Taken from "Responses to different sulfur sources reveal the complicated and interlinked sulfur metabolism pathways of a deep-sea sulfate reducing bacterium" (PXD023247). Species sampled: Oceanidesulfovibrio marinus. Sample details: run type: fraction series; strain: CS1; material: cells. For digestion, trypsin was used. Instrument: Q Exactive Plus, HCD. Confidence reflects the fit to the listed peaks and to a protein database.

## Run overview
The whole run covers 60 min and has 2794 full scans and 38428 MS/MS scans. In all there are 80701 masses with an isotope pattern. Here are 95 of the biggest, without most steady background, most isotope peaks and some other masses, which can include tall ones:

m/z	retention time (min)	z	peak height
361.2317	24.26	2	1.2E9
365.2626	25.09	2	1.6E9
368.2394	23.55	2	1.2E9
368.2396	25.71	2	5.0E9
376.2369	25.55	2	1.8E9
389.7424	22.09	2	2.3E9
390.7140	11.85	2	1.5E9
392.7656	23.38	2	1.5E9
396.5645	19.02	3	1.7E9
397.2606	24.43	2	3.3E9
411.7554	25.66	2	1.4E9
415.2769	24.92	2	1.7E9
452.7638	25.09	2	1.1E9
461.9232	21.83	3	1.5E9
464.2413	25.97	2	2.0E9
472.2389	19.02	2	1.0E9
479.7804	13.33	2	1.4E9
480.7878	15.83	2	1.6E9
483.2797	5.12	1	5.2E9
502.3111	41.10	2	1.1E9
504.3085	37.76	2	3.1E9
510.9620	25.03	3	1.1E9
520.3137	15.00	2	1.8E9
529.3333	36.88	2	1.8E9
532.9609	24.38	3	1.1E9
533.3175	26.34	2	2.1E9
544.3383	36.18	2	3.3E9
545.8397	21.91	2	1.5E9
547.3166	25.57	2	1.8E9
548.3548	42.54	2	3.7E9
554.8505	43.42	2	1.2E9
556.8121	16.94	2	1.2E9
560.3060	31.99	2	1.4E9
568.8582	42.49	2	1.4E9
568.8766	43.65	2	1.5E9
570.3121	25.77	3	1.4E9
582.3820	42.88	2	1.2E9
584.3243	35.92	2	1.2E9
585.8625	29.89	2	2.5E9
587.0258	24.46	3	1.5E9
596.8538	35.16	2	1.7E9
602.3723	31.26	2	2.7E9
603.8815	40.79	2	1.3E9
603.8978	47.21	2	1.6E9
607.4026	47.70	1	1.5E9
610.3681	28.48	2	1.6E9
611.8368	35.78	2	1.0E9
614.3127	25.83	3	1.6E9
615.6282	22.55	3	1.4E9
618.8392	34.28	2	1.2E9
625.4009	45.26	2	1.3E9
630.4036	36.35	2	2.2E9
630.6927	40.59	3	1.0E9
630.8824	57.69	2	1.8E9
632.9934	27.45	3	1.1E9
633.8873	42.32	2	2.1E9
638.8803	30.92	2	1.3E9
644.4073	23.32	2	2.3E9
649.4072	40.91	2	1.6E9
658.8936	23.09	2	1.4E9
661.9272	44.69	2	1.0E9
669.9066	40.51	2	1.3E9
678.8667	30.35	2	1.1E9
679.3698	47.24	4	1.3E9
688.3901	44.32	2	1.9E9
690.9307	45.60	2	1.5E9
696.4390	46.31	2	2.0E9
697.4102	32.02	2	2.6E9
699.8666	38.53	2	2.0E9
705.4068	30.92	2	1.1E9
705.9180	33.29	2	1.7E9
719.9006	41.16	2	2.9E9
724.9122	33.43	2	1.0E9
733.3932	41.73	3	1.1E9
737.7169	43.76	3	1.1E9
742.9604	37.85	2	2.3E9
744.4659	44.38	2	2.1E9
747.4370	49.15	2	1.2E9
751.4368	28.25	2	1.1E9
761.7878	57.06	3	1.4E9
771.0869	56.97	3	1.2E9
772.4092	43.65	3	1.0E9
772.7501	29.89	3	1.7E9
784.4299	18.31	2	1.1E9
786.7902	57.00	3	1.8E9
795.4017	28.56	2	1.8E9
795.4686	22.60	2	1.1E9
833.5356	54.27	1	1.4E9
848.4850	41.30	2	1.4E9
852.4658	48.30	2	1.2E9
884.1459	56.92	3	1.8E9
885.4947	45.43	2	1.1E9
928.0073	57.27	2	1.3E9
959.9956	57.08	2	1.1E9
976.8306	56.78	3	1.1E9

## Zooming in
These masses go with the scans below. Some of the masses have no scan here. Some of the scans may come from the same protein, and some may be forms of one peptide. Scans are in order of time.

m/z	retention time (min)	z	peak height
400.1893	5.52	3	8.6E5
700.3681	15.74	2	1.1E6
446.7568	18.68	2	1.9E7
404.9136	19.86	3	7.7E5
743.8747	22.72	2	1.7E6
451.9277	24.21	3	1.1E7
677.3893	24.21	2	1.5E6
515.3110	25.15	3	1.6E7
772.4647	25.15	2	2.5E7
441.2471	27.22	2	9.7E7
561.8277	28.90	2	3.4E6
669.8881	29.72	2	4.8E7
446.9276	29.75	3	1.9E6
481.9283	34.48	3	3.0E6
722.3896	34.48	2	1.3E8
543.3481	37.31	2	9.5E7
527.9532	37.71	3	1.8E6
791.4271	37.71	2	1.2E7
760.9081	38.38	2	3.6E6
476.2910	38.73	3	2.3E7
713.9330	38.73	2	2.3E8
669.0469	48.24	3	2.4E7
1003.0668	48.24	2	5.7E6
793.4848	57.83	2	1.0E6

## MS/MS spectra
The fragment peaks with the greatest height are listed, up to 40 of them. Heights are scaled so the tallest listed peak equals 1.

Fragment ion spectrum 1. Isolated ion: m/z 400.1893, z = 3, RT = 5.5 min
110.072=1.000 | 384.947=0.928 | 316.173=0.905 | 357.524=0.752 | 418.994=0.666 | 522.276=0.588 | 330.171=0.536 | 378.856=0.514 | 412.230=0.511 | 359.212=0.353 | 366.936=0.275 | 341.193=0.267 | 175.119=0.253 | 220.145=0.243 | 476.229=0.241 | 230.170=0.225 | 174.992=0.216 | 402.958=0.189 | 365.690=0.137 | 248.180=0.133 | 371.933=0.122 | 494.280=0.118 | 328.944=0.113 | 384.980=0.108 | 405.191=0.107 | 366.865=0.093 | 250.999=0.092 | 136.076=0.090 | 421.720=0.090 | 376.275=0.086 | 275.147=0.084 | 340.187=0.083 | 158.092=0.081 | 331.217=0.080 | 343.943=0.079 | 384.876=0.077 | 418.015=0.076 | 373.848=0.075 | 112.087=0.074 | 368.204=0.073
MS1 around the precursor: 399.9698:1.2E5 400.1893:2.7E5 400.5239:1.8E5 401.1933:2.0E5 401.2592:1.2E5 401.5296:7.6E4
Call: (tmt)-EYHAM(ox)M(ox)R (0.98)
Source protein: C4-type zinc ribbon domain-containing protein (DQK91_07110, A0A6P1ZM74)
Identified fragments:
mz,ion
175.119,y1 +R
359.212,b1 +(tmt)-E
522.276,b2 +Y
330.171,b3^2 +H
365.690,b4^2 +A
158.092,y1-NH3
405.191,y3-CH4SO
476.229,y4-CH4SO
331.217,a1
494.280,a2
378.856,precursor-CH4SO^3
110.072,immonium H
112.087,immonium R-NH3
136.076,immonium Y
230.170,tag ion

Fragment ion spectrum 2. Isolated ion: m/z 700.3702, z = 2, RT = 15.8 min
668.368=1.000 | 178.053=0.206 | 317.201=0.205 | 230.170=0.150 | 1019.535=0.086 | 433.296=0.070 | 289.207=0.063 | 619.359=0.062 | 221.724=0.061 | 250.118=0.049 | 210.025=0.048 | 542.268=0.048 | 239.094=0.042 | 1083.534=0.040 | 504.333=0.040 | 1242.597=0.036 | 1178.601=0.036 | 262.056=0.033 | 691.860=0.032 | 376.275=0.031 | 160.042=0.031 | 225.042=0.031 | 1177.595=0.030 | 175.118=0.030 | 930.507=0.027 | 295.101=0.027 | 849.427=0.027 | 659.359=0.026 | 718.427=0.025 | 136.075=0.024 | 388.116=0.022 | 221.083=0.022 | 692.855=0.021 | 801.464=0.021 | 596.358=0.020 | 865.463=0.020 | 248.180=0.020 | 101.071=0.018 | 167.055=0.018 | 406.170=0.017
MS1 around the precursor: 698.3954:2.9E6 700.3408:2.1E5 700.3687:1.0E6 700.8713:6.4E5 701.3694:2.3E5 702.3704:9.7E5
Call: (tmt)-SPGGEM(ox)YGK(tmt) (0.98)
Source protein: HAMP domain-containing protein (E8L03_16160, A0ABX6NL67)
Identified fragments:
mz,ion
376.275,y1 +K(tmt)
433.296,y2 +G
596.358,y3 +Y
1083.534,y8
542.268,y8^2
317.201,b1 +(tmt)-S
865.463,y6-CH4SO
1019.535,y8-CH4SO
289.207,a1
668.368,precursor-CH4SO^2
691.860,precursor-NH3^2
136.075,immonium Y
230.170,tag ion

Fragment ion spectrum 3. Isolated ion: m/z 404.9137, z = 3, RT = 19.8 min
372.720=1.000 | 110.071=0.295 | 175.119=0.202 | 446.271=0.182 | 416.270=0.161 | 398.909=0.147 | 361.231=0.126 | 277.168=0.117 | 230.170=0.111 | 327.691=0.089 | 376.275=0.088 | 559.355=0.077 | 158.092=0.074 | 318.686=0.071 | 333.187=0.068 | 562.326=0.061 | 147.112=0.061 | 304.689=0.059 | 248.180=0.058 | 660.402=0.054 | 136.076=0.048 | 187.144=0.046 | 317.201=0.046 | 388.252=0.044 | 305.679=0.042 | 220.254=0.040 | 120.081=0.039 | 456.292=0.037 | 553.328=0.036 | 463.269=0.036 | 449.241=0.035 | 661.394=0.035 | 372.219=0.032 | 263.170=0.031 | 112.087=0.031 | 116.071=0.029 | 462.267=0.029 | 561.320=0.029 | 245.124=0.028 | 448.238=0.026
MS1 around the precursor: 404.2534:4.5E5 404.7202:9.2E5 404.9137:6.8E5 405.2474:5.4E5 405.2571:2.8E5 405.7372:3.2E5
Call: (tmt)-SVHTILASR (0.99)
Source protein: Phosphate-specific transport system accessory protein PhoU (phoU, A0ABX6NKP7)
Identified fragments:
mz,ion
175.119,y1 +R
333.187,y3 +AS
446.271,y4 +L
559.355,y5 +I
660.402,y6 +T
317.201,b1 +(tmt)-S
416.270,b2 +V
553.328,b3 +H
277.168,b3^2
327.691,b4^2 +T
158.092,y1-NH3
245.124,y2-NH3
318.686,b4-H2O^2
398.909,precursor-H2O^3
110.071,immonium H
112.087,immonium R-NH3
230.170,tag ion

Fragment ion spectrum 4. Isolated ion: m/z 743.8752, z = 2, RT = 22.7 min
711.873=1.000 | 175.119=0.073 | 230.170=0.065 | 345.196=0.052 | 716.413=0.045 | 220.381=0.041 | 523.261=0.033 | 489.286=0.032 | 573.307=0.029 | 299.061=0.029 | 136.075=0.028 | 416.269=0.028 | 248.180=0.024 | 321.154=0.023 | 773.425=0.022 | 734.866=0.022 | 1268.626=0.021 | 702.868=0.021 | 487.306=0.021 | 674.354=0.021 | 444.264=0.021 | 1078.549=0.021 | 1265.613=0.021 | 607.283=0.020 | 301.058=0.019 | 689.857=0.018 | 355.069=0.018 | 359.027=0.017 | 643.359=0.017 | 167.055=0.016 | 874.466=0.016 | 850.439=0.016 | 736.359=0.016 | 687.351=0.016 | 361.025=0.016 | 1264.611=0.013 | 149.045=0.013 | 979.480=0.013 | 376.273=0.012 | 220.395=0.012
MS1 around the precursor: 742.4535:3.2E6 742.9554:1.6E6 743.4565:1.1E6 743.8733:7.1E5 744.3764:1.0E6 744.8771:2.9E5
Call: (tmt)-DVETVTM(ox)GAYR (0.99)
Source protein: Polysaccharide deacetylase family protein (DQK91_16300, A0A6P1ZD07)
Identified fragments:
mz,ion
175.119,y1 +R
345.196,b1 +(tmt)-D
444.264,b2 +V
573.307,b3 +E
674.354,b4 +T
773.425,b5 +V
874.466,b6 +T
321.154,y2-NH3
850.439,y8-CH4SO
979.480,y9-CH4SO
1078.549,y10-CH4SO
416.269,a2
711.873,precursor-CH4SO^2
734.866,precursor-H2O^2
136.075,immonium Y
230.170,tag ion

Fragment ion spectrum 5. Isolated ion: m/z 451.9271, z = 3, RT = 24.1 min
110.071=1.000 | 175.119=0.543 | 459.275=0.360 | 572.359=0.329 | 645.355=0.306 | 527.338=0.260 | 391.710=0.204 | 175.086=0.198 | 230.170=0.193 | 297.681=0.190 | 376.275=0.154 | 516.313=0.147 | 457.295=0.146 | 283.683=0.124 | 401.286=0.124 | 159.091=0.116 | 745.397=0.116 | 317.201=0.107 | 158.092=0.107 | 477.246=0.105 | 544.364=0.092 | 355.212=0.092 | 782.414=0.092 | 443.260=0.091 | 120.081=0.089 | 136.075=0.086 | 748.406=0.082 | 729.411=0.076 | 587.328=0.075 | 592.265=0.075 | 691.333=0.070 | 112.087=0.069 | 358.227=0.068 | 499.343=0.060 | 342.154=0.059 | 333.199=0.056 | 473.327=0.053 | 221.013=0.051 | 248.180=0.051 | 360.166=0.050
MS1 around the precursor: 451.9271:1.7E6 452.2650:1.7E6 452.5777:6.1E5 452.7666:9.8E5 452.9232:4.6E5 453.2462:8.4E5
Call: (tmt)-GATIHEDLLR (0.99)
Source protein: tRNA nucleotidyltransferase (E8L03_04535, A0ABX6NCB1)
Identified fragments:
mz,ion
175.119,y1 +R
401.286,y3 +LL
516.313,y4 +D
645.355,y5 +E
782.414,y6 +H
391.710,y6^2
358.227,b2 +(tmt)-GA
459.275,b3 +T
572.359,b4 +I
355.212,b5^2 +H
477.246,b7^2 +ED
158.092,y1-NH3
544.364,a4
110.071,immonium H
112.087,immonium R-NH3
230.170,tag ion

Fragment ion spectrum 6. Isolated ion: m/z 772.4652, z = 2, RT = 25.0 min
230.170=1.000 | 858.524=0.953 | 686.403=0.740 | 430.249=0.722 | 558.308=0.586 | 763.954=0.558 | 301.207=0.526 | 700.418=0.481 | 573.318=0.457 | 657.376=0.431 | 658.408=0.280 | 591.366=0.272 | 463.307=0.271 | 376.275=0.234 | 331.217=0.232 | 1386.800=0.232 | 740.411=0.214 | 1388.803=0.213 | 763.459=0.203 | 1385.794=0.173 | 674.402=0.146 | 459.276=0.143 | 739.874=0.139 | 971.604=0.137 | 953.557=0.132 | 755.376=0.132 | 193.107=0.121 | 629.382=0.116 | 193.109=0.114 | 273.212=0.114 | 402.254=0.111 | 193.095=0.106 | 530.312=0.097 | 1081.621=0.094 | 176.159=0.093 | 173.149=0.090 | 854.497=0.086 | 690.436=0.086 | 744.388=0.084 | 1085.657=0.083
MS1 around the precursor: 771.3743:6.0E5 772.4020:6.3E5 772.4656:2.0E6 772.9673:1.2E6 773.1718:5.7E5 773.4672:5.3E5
Call: (tmt)-TQNLPAVQSK(tmt) (0.99)
Source protein: PSP1 C-terminal domain-containing protein (DQK91_08150, A0A6P1ZKU7)
Identified fragments:
mz,ion
376.275,y1 +K(tmt)
463.307,y2 +S
591.366,y3 +Q
690.436,y4 +V
858.524,y6 +PA
971.604,y7 +L
1085.657,y8 +N
331.217,b1 +(tmt)-T
459.276,b2 +Q
573.318,b3 +N
686.403,b4 +L
854.497,b6 +PA
953.557,b7 +V
1081.621,b8 +Q
658.408,a4
763.459,precursor-H2O^2
763.954,precursor-NH3^2
230.170,tag ion

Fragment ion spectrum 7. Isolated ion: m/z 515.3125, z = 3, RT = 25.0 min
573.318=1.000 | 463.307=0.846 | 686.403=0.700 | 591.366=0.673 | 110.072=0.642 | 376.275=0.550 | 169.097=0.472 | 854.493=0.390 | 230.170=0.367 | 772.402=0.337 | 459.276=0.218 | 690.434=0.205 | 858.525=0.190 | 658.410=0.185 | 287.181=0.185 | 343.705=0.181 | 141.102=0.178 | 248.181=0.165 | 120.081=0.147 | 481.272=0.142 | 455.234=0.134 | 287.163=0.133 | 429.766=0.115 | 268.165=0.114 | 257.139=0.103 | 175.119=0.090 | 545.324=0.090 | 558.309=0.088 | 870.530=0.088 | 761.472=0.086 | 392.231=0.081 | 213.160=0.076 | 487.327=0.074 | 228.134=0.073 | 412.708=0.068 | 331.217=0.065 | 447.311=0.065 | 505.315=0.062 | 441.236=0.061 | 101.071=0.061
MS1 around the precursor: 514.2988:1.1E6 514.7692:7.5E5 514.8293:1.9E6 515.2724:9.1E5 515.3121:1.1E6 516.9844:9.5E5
Same neutral mass as scan 6, at another charge and at about the same time. The peaks in common include that scan's b3, b4, b6, y1, y2, y3, y4 and y6.
Call: (tmt)-TQNLPAVQSK(tmt) (0.99)
Source protein: PSP1 C-terminal domain-containing protein (DQK91_08150, A0A6P1ZKU7)
Identified fragments:
mz,ion
376.275,y1 +K(tmt)
463.307,y2 +S
591.366,y3 +Q
690.434,y4 +V
761.472,y5 +A
858.525,y6 +P
429.766,y6^2
331.217,b1 +(tmt)-T
459.276,b2 +Q
573.318,b3 +N
686.403,b4 +L
854.493,b6 +PA
287.181,y3-H2O^2
545.324,a3
658.410,a4
141.102,PA-CO internal
169.097,PA internal
228.134,NL internal
268.165,PAV internal
101.071,immonium Q
230.170,tag ion

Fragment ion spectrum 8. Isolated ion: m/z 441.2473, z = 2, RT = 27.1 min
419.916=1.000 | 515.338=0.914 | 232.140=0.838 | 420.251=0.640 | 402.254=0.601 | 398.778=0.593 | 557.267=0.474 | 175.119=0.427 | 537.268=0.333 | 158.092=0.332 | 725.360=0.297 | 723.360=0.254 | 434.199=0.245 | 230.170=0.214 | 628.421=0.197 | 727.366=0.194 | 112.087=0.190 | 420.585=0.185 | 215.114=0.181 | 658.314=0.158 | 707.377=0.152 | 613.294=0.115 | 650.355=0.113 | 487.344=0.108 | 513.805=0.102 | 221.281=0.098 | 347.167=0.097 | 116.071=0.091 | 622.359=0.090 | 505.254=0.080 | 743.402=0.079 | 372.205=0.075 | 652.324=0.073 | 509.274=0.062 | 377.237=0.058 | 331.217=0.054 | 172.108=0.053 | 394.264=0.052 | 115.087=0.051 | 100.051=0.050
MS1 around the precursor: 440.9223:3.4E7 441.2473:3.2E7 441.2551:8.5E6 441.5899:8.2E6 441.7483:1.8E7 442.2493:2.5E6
Call: not identified

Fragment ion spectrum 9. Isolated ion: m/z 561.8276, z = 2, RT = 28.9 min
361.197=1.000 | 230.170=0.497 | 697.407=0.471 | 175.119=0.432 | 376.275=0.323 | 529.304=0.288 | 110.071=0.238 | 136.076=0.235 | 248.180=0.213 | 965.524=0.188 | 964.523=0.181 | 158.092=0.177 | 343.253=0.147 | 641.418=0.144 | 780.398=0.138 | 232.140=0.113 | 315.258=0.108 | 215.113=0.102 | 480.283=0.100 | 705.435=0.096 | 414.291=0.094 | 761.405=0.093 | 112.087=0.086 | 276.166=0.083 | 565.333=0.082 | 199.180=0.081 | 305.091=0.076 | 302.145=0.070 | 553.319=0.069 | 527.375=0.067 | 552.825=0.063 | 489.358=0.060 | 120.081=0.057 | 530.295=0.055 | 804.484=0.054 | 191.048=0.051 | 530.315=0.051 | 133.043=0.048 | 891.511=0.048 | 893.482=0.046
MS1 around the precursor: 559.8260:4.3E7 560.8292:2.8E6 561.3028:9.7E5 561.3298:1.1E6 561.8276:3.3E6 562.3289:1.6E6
Call: (tmt)-LALNYSGR (0.99)
Source protein: Isoprenyl transferase (DQK91_00345, A0A6P1ZPG1)
Identified fragments:
mz,ion
175.119,y1 +R
232.140,y2 +G
780.398,y7
343.253,b1 +(tmt)-L
414.291,b2 +A
527.375,b3 +L
641.418,b4 +N
804.484,b5 +Y
891.511,b6 +S
158.092,y1-NH3
215.113,y2-NH3
302.145,y3-NH3
315.258,a1
552.825,precursor-H2O^2
112.087,immonium R-NH3
136.076,immonium Y
230.170,tag ion

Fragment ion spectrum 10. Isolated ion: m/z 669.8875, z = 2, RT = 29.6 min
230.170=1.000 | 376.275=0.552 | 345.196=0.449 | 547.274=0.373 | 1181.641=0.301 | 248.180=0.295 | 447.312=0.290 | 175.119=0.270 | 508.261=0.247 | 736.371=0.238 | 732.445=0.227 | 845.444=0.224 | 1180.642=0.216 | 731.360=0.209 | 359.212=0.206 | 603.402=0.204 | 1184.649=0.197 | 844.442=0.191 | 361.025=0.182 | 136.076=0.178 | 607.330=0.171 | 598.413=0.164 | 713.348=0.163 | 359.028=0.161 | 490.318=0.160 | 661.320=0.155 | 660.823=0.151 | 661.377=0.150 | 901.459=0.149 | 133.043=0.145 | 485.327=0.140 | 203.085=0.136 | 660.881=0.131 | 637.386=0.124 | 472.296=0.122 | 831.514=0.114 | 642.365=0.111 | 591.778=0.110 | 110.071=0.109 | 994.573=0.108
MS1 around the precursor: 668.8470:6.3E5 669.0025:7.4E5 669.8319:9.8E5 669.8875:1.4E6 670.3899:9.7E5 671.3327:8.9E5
Call: (tmt)-DYVELNK(tmt) (0.99)
Source protein: Cytochrome C (DQK91_01685, A0A6P1ZQ25)
Identified fragments:
mz,ion
376.275,y1 +K(tmt)
490.318,y2 +N
603.402,y3 +L
732.445,y4 +E
831.514,y5 +V
994.573,y6 +Y
345.196,b1 +(tmt)-D
508.261,b2 +Y
607.330,b3 +V
736.371,b4 +E
660.881,precursor-H2O^2
661.377,precursor-NH3^2
136.076,immonium Y
230.170,tag ion

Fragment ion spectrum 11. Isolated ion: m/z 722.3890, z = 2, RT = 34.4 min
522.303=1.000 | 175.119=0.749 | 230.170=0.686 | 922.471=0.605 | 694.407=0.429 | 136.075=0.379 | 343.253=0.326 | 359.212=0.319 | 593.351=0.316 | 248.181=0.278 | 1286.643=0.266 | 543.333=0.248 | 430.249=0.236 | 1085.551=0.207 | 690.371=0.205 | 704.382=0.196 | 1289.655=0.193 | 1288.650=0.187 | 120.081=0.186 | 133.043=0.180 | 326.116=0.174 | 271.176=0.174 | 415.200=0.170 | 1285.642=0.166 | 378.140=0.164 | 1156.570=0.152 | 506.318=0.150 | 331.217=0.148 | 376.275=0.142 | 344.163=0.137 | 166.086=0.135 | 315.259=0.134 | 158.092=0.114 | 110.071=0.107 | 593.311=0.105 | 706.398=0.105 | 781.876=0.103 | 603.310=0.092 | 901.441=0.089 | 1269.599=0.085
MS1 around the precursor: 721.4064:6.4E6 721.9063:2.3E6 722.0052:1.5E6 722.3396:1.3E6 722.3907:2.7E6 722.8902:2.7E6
Call: (tmt)-EALYTDYALR (0.99)
Source protein: protein-glutamate O-methyltransferase (DQK91_12875, A0A6P1ZFV8)
Identified fragments:
mz,ion
175.119,y1 +R
522.303,y4 +YAL
901.441,y7 +YTD
359.212,b1 +(tmt)-E
430.249,b2 +A
543.333,b3 +L
706.398,b4 +Y
922.471,b6 +TD
1156.570,b8 +YA
158.092,y1-NH3
271.176,y2-NH3
331.217,a1
136.075,immonium Y
230.170,tag ion

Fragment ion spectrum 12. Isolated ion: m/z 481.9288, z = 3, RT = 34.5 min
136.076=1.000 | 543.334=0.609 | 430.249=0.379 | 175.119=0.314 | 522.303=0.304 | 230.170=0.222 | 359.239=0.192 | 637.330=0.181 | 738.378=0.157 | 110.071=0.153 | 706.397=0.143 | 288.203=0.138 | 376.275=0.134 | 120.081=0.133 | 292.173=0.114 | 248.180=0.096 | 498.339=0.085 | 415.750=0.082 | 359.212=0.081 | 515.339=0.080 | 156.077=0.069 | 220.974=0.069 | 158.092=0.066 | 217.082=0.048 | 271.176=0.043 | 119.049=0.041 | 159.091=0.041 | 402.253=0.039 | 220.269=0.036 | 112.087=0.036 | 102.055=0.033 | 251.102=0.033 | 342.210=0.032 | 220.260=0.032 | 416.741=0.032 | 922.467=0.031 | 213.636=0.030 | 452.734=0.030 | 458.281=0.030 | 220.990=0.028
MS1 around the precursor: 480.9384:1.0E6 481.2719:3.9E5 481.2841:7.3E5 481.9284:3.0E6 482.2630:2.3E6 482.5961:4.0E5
The same neutral mass as scan 11, at another charge and at about the same time. The peaks in common include scan 11's b1, b2, b3, b4, b6, y1 and y4.
Call: (tmt)-EALYTDYALR (0.99)
Source protein: protein-glutamate O-methyltransferase (DQK91_12875, A0A6P1ZFV8)
Identified fragments:
mz,ion
175.119,y1 +R
288.203,y2 +L
359.239,y3 +A
522.303,y4 +Y
637.330,y5 +D
738.378,y6 +T
359.212,b1 +(tmt)-E
430.249,b2 +A
543.334,b3 +L
706.397,b4 +Y
922.467,b6 +TD
158.092,y1-NH3
271.176,y2-NH3
342.210,y3-NH3
402.253,a2
515.339,a3
217.082,TD internal
102.055,immonium E
112.087,immonium R-NH3
136.076,immonium Y
230.170,tag ion

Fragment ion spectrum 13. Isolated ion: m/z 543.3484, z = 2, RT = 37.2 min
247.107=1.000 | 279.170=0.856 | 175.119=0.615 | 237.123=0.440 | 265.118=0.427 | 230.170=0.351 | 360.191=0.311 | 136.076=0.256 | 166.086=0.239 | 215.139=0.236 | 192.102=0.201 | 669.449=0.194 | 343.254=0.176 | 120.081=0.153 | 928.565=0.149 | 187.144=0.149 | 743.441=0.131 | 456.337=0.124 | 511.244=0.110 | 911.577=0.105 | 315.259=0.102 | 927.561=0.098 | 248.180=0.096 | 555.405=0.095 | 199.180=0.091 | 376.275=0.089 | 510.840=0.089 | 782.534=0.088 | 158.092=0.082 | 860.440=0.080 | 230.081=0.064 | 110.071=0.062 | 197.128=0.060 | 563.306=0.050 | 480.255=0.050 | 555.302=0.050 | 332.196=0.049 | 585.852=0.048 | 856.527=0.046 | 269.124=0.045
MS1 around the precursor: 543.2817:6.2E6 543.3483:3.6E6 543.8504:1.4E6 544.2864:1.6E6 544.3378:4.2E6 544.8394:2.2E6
Call: (tmt)-IIVNLER (0.99)
Source protein: Phosphate-specific transport system accessory protein PhoU (phoU, A0ABX6NKP7)
Identified fragments:
mz,ion
175.119,y1 +R
743.441,y6
343.254,b1 +(tmt)-I
456.337,b2 +I
555.405,b3 +V
669.449,b4 +N
782.534,b5 +L
911.577,b6 +E
158.092,y1-NH3
315.259,a1
230.170,tag ion

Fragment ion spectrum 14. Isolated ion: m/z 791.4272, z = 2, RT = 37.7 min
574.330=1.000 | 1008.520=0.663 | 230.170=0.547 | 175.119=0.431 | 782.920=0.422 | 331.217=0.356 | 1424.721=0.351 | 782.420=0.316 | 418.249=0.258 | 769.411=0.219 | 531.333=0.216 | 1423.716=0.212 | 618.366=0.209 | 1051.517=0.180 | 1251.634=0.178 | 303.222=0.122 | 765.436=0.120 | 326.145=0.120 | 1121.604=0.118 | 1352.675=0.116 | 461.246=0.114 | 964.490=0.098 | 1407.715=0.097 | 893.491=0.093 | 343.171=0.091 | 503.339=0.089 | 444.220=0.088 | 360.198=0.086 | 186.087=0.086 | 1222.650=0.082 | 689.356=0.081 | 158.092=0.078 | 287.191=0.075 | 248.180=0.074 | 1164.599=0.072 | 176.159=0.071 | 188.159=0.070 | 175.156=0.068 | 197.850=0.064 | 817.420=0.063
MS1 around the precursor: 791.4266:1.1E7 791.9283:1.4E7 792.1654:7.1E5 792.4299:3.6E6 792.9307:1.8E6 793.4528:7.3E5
Call: (tmt)-TSLSFQDLTGQR (0.99)
Source protein: Protein phosphatase CheZ (DQK91_07090, A0A6P1ZK76)
Identified fragments:
mz,ion
175.119,y1 +R
360.198,y3 +GQ
461.246,y4 +T
574.330,y5 +L
689.356,y6 +D
817.420,y7 +Q
964.490,y8 +F
1051.517,y9 +S
1164.599,y10 +L
1251.634,y11 +S
331.217,b1 +(tmt)-T
418.249,b2 +S
531.333,b3 +L
618.366,b4 +S
765.436,b5 +F
893.491,b6 +Q
1008.520,b7 +D
1121.604,b8 +L
1222.650,b9 +T
158.092,y1-NH3
343.171,y3-NH3
444.220,y4-NH3
303.222,a1
503.339,a3
782.420,precursor-H2O^2
186.087,GQ internal
230.170,tag ion
782.920,precursor-H2O^2 13C

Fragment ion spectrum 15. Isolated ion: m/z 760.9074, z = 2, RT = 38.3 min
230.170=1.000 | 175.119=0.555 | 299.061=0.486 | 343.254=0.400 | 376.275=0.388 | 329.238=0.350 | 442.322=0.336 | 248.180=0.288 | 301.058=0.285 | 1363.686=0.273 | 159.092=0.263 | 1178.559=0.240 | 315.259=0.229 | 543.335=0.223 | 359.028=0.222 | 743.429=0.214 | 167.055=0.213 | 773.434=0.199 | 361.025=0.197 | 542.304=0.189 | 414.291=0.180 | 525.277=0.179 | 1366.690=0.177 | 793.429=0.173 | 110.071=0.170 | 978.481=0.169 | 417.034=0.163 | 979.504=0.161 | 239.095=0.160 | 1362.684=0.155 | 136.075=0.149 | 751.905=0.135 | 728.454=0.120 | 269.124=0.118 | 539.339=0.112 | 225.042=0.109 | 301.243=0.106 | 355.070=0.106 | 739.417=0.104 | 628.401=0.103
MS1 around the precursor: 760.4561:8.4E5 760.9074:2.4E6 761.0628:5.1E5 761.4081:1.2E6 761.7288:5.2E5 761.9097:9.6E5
Call: (tmt)-LAEYSWPGNVR (0.99)
Source protein: Phage shock protein operon transcriptional activator (pspF, A0ABX6NK02)
Identified fragments:
mz,ion
175.119,y1 +R
542.304,y5
978.481,y8 +YSW
1178.559,y10 +AE
343.254,b1 +(tmt)-L
414.291,b2 +A
543.335,b3 +E
793.429,b5 +YS
979.504,b6 +W
525.277,y5-NH3
315.259,a1
751.905,precursor-H2O^2
269.124,PGN internal
136.075,immonium Y
159.092,immonium W
230.170,tag ion

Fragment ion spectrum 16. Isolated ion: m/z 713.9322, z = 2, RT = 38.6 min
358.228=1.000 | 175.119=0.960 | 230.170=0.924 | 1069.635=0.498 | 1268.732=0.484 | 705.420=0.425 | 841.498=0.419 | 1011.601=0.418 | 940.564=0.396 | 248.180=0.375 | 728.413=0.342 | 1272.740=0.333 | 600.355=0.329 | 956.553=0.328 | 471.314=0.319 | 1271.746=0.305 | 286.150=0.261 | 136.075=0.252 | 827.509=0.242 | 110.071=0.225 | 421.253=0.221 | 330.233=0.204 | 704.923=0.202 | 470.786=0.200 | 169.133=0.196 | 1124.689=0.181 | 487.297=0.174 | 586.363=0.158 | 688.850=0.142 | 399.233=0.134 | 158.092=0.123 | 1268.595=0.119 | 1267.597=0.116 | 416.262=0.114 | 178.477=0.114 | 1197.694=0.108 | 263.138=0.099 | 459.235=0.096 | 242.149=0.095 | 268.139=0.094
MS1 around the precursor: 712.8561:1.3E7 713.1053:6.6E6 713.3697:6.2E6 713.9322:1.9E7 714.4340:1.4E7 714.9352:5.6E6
Call: (tmt)-QIEQLVALQR (0.99)
Source protein: C4-type zinc ribbon domain-containing protein (DQK91_07110, A0A6P1ZM74)
Identified fragments:
mz,ion
175.119,y1 +R
416.262,y3 +LQ
487.297,y4 +A
586.363,y5 +V
827.509,y7 +QL
956.553,y8 +E
1069.635,y9 +I
358.228,b1 +(tmt)-Q
471.314,b2 +I
600.355,b3 +E
728.413,b4 +Q
841.498,b5 +L
940.564,b6 +V
1011.601,b7 +A
1124.689,b8 +L
158.092,y1-NH3
286.150,y2-NH3
399.233,y3-NH3
330.233,a1
704.923,precursor-H2O^2
705.420,precursor-NH3^2
242.149,QL internal
230.170,tag ion

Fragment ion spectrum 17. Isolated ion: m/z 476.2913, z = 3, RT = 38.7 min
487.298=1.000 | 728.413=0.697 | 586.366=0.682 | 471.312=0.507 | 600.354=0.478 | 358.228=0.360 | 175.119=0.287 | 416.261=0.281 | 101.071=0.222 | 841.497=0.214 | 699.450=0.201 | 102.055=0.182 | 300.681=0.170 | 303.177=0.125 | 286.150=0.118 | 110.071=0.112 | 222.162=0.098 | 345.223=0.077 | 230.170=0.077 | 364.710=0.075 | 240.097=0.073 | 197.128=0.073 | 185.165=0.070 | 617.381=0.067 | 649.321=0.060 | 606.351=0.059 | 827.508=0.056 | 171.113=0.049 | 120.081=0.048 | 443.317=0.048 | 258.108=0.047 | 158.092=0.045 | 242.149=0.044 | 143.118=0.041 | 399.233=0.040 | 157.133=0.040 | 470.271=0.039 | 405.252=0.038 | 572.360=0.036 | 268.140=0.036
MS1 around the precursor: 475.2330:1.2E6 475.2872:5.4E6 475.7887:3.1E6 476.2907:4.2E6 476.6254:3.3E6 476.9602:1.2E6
The same neutral mass as scan 16, in a different charge state and at about the same time. Shared peaks include that scan's b3, b4, b5, y1, y3, y4, y5 and y7.
Call: (tmt)-QIEQLVALQR (0.99)
Source protein: C4-type zinc ribbon domain-containing protein (DQK91_07110, A0A6P1ZM74)
Identified fragments:
mz,ion
175.119,y1 +R
303.177,y2 +Q
416.261,y3 +L
487.298,y4 +A
586.366,y5 +V
699.450,y6 +L
827.508,y7 +Q
358.228,b1 +(tmt)-Q
471.312,b2 +I
600.354,b3 +E
728.413,b4 +Q
841.497,b5 +L
158.092,y1-NH3
286.150,y2-NH3
399.233,y3-NH3
470.271,y4-NH3
443.317,a2
572.360,a3
143.118,VA-CO internal
171.113,VA internal
240.097,EQ-H2O internal
242.149,QL internal
258.108,EQ internal
101.071,immonium Q
102.055,immonium E
230.170,tag ion

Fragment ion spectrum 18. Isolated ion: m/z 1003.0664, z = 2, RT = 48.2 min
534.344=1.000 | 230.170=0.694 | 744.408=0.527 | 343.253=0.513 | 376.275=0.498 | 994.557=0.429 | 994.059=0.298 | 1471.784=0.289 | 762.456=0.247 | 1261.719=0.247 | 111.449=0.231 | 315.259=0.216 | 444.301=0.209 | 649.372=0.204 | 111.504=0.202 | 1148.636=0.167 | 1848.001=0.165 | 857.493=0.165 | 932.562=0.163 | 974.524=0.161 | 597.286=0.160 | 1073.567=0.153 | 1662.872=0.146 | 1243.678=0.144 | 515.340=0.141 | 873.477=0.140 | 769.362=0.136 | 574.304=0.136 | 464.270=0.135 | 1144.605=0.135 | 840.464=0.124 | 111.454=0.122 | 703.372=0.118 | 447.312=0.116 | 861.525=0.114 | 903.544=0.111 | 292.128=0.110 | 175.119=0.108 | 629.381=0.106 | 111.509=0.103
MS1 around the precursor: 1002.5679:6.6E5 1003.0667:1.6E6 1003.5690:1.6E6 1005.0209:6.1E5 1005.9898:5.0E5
Call: (tmt)-ITANDLSEAVLDSAK(tmt) (0.99)
Source protein: protein-glutamate O-methyltransferase (DQK91_12875, A0A6P1ZFV8)
Identified fragments:
mz,ion
376.275,y1 +K(tmt)
447.312,y2 +A
534.344,y3 +S
649.372,y4 +D
762.456,y5 +L
861.525,y6 +V
932.562,y7 +A
1148.636,y9 +SE
1261.719,y10 +L
1662.872,y14
343.253,b1 +(tmt)-I
444.301,b2 +T
515.340,b3 +A
629.381,b4 +N
744.408,b5 +D
857.493,b6 +L
1073.567,b8 +SE
1144.605,b9 +A
1243.678,b10 +V
1471.784,b12 +LD
840.464,b6-NH3
315.259,a1
994.059,precursor-H2O^2
994.557,precursor-NH3^2
230.170,tag ion

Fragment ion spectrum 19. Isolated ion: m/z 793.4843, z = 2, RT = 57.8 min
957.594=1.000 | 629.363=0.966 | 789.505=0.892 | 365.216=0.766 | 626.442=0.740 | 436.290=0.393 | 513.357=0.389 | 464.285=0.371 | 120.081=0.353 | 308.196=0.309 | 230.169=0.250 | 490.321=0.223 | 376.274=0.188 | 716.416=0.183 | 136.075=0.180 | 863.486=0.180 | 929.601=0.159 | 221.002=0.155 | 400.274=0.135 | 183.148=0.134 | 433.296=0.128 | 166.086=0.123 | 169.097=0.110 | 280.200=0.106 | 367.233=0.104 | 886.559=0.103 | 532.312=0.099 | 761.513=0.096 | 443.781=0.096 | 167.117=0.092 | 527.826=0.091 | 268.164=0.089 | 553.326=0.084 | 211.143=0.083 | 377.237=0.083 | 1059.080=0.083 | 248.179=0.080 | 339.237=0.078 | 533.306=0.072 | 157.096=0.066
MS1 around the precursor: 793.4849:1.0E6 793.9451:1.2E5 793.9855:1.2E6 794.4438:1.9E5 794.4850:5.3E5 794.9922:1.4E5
Call: (tmt)-GLLLYPAPPLGVF (0.99)
Source protein: HAMP domain-containing protein (E8L03_16160, A0ABX6NL67)
Identified fragments:
mz,ion
166.086,y1 +F
532.312,y5
629.363,y6 +P
400.274,b2 +(tmt)-GL
513.357,b3 +L
626.442,b4 +L
789.505,b5 +Y
886.559,b6 +P
957.594,b7 +A
761.513,a5
929.601,a7
157.096,GV internal
169.097,PA internal
183.148,PL-CO internal
211.143,PL internal
268.164,PLG internal
308.196,PPL internal
365.216,PPLG internal
367.233,PLGV internal
464.285,PPLGV internal
533.306,PAPPLG internal
120.081,immonium F
136.075,immonium Y
230.169,tag ion

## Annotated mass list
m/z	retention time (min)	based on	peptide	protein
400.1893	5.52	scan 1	(tmt)-EYHAM(ox)M(ox)R	C4-type zinc ribbon domain-containing protein (A0A6P1ZM74)
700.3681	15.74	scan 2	(tmt)-SPGGEM(ox)YGK(tmt)	HAMP domain-containing protein (A0ABX6NL67)
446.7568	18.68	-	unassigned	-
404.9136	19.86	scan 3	(tmt)-SVHTILASR	phoU
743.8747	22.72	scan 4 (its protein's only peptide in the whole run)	(tmt)-DVETVTM(ox)GAYR	Polysaccharide deacetylase family protein (A0A6P1ZD07) (rests on one peptide)
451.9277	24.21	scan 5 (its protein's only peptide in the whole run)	(tmt)-GATIHEDLLR	tRNA nucleotidyltransferase (A0ABX6NCB1) (rests on one peptide)
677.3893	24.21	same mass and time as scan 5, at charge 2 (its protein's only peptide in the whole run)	(tmt)-GATIHEDLLR	tRNA nucleotidyltransferase (A0ABX6NCB1) (rests on one peptide)
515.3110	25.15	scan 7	(tmt)-TQNLPAVQSK(tmt)	PSP1 C-terminal domain-containing protein (A0A6P1ZKU7)
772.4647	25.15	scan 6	(tmt)-TQNLPAVQSK(tmt)	PSP1 C-terminal domain-containing protein (A0A6P1ZKU7)
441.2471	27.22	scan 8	unassigned	-
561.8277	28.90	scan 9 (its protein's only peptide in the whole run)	(tmt)-LALNYSGR	Isoprenyl transferase (A0A6P1ZPG1) (rests on one peptide)
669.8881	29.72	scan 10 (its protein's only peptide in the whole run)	(tmt)-DYVELNK(tmt)	Cytochrome C (A0A6P1ZQ25) (rests on one peptide)
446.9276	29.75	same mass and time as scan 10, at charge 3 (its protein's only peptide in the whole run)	(tmt)-DYVELNK(tmt)	Cytochrome C (A0A6P1ZQ25) (rests on one peptide)
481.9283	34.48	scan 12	(tmt)-EALYTDYALR	protein-glutamate O-methyltransferase (A0A6P1ZFV8)
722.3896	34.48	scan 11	(tmt)-EALYTDYALR	protein-glutamate O-methyltransferase (A0A6P1ZFV8)
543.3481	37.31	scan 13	(tmt)-IIVNLER	phoU
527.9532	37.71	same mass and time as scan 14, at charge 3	(tmt)-TSLSFQDLTGQR	Protein phosphatase CheZ (A0A6P1ZK76)
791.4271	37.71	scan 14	(tmt)-TSLSFQDLTGQR	Protein phosphatase CheZ (A0A6P1ZK76)
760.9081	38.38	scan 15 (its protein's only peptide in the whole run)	(tmt)-LAEYSWPGNVR	pspF (rests on one peptide)
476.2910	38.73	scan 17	(tmt)-QIEQLVALQR	C4-type zinc ribbon domain-containing protein (A0A6P1ZM74)
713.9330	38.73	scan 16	(tmt)-QIEQLVALQR	C4-type zinc ribbon domain-containing protein (A0A6P1ZM74)
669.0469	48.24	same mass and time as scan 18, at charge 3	(tmt)-ITANDLSEAVLDSAK(tmt)	protein-glutamate O-methyltransferase (A0A6P1ZFV8)
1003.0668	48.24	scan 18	(tmt)-ITANDLSEAVLDSAK(tmt)	protein-glutamate O-methyltransferase (A0A6P1ZFV8)
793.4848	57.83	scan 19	(tmt)-GLLLYPAPPLGVF	HAMP domain-containing protein (A0ABX6NL67)

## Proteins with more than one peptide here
- Scans 1, 16 and 17: 2 peptides of C4-type zinc ribbon domain-containing protein (DQK91_07110, A0A6P1ZM74). These scans cover residues 7-16 and 92-98 of its 265 residues.
- Scans 2 and 19: 2 peptides of HAMP domain-containing protein (E8L03_16160, A0ABX6NL67). These scans cover residues 178-190 and 698-706 of its 761 residues.
- Scans 3 and 13: 2 peptides of Phosphate-specific transport system accessory protein PhoU (phoU, A0ABX6NKP7). These scans cover residues 86-92 and 180-188 of its 220 residues.
- Scans 11, 12 and 18: 2 peptides of protein-glutamate O-methyltransferase (DQK91_12875, A0A6P1ZFV8). These scans cover residues 157-181 of its 291 residues.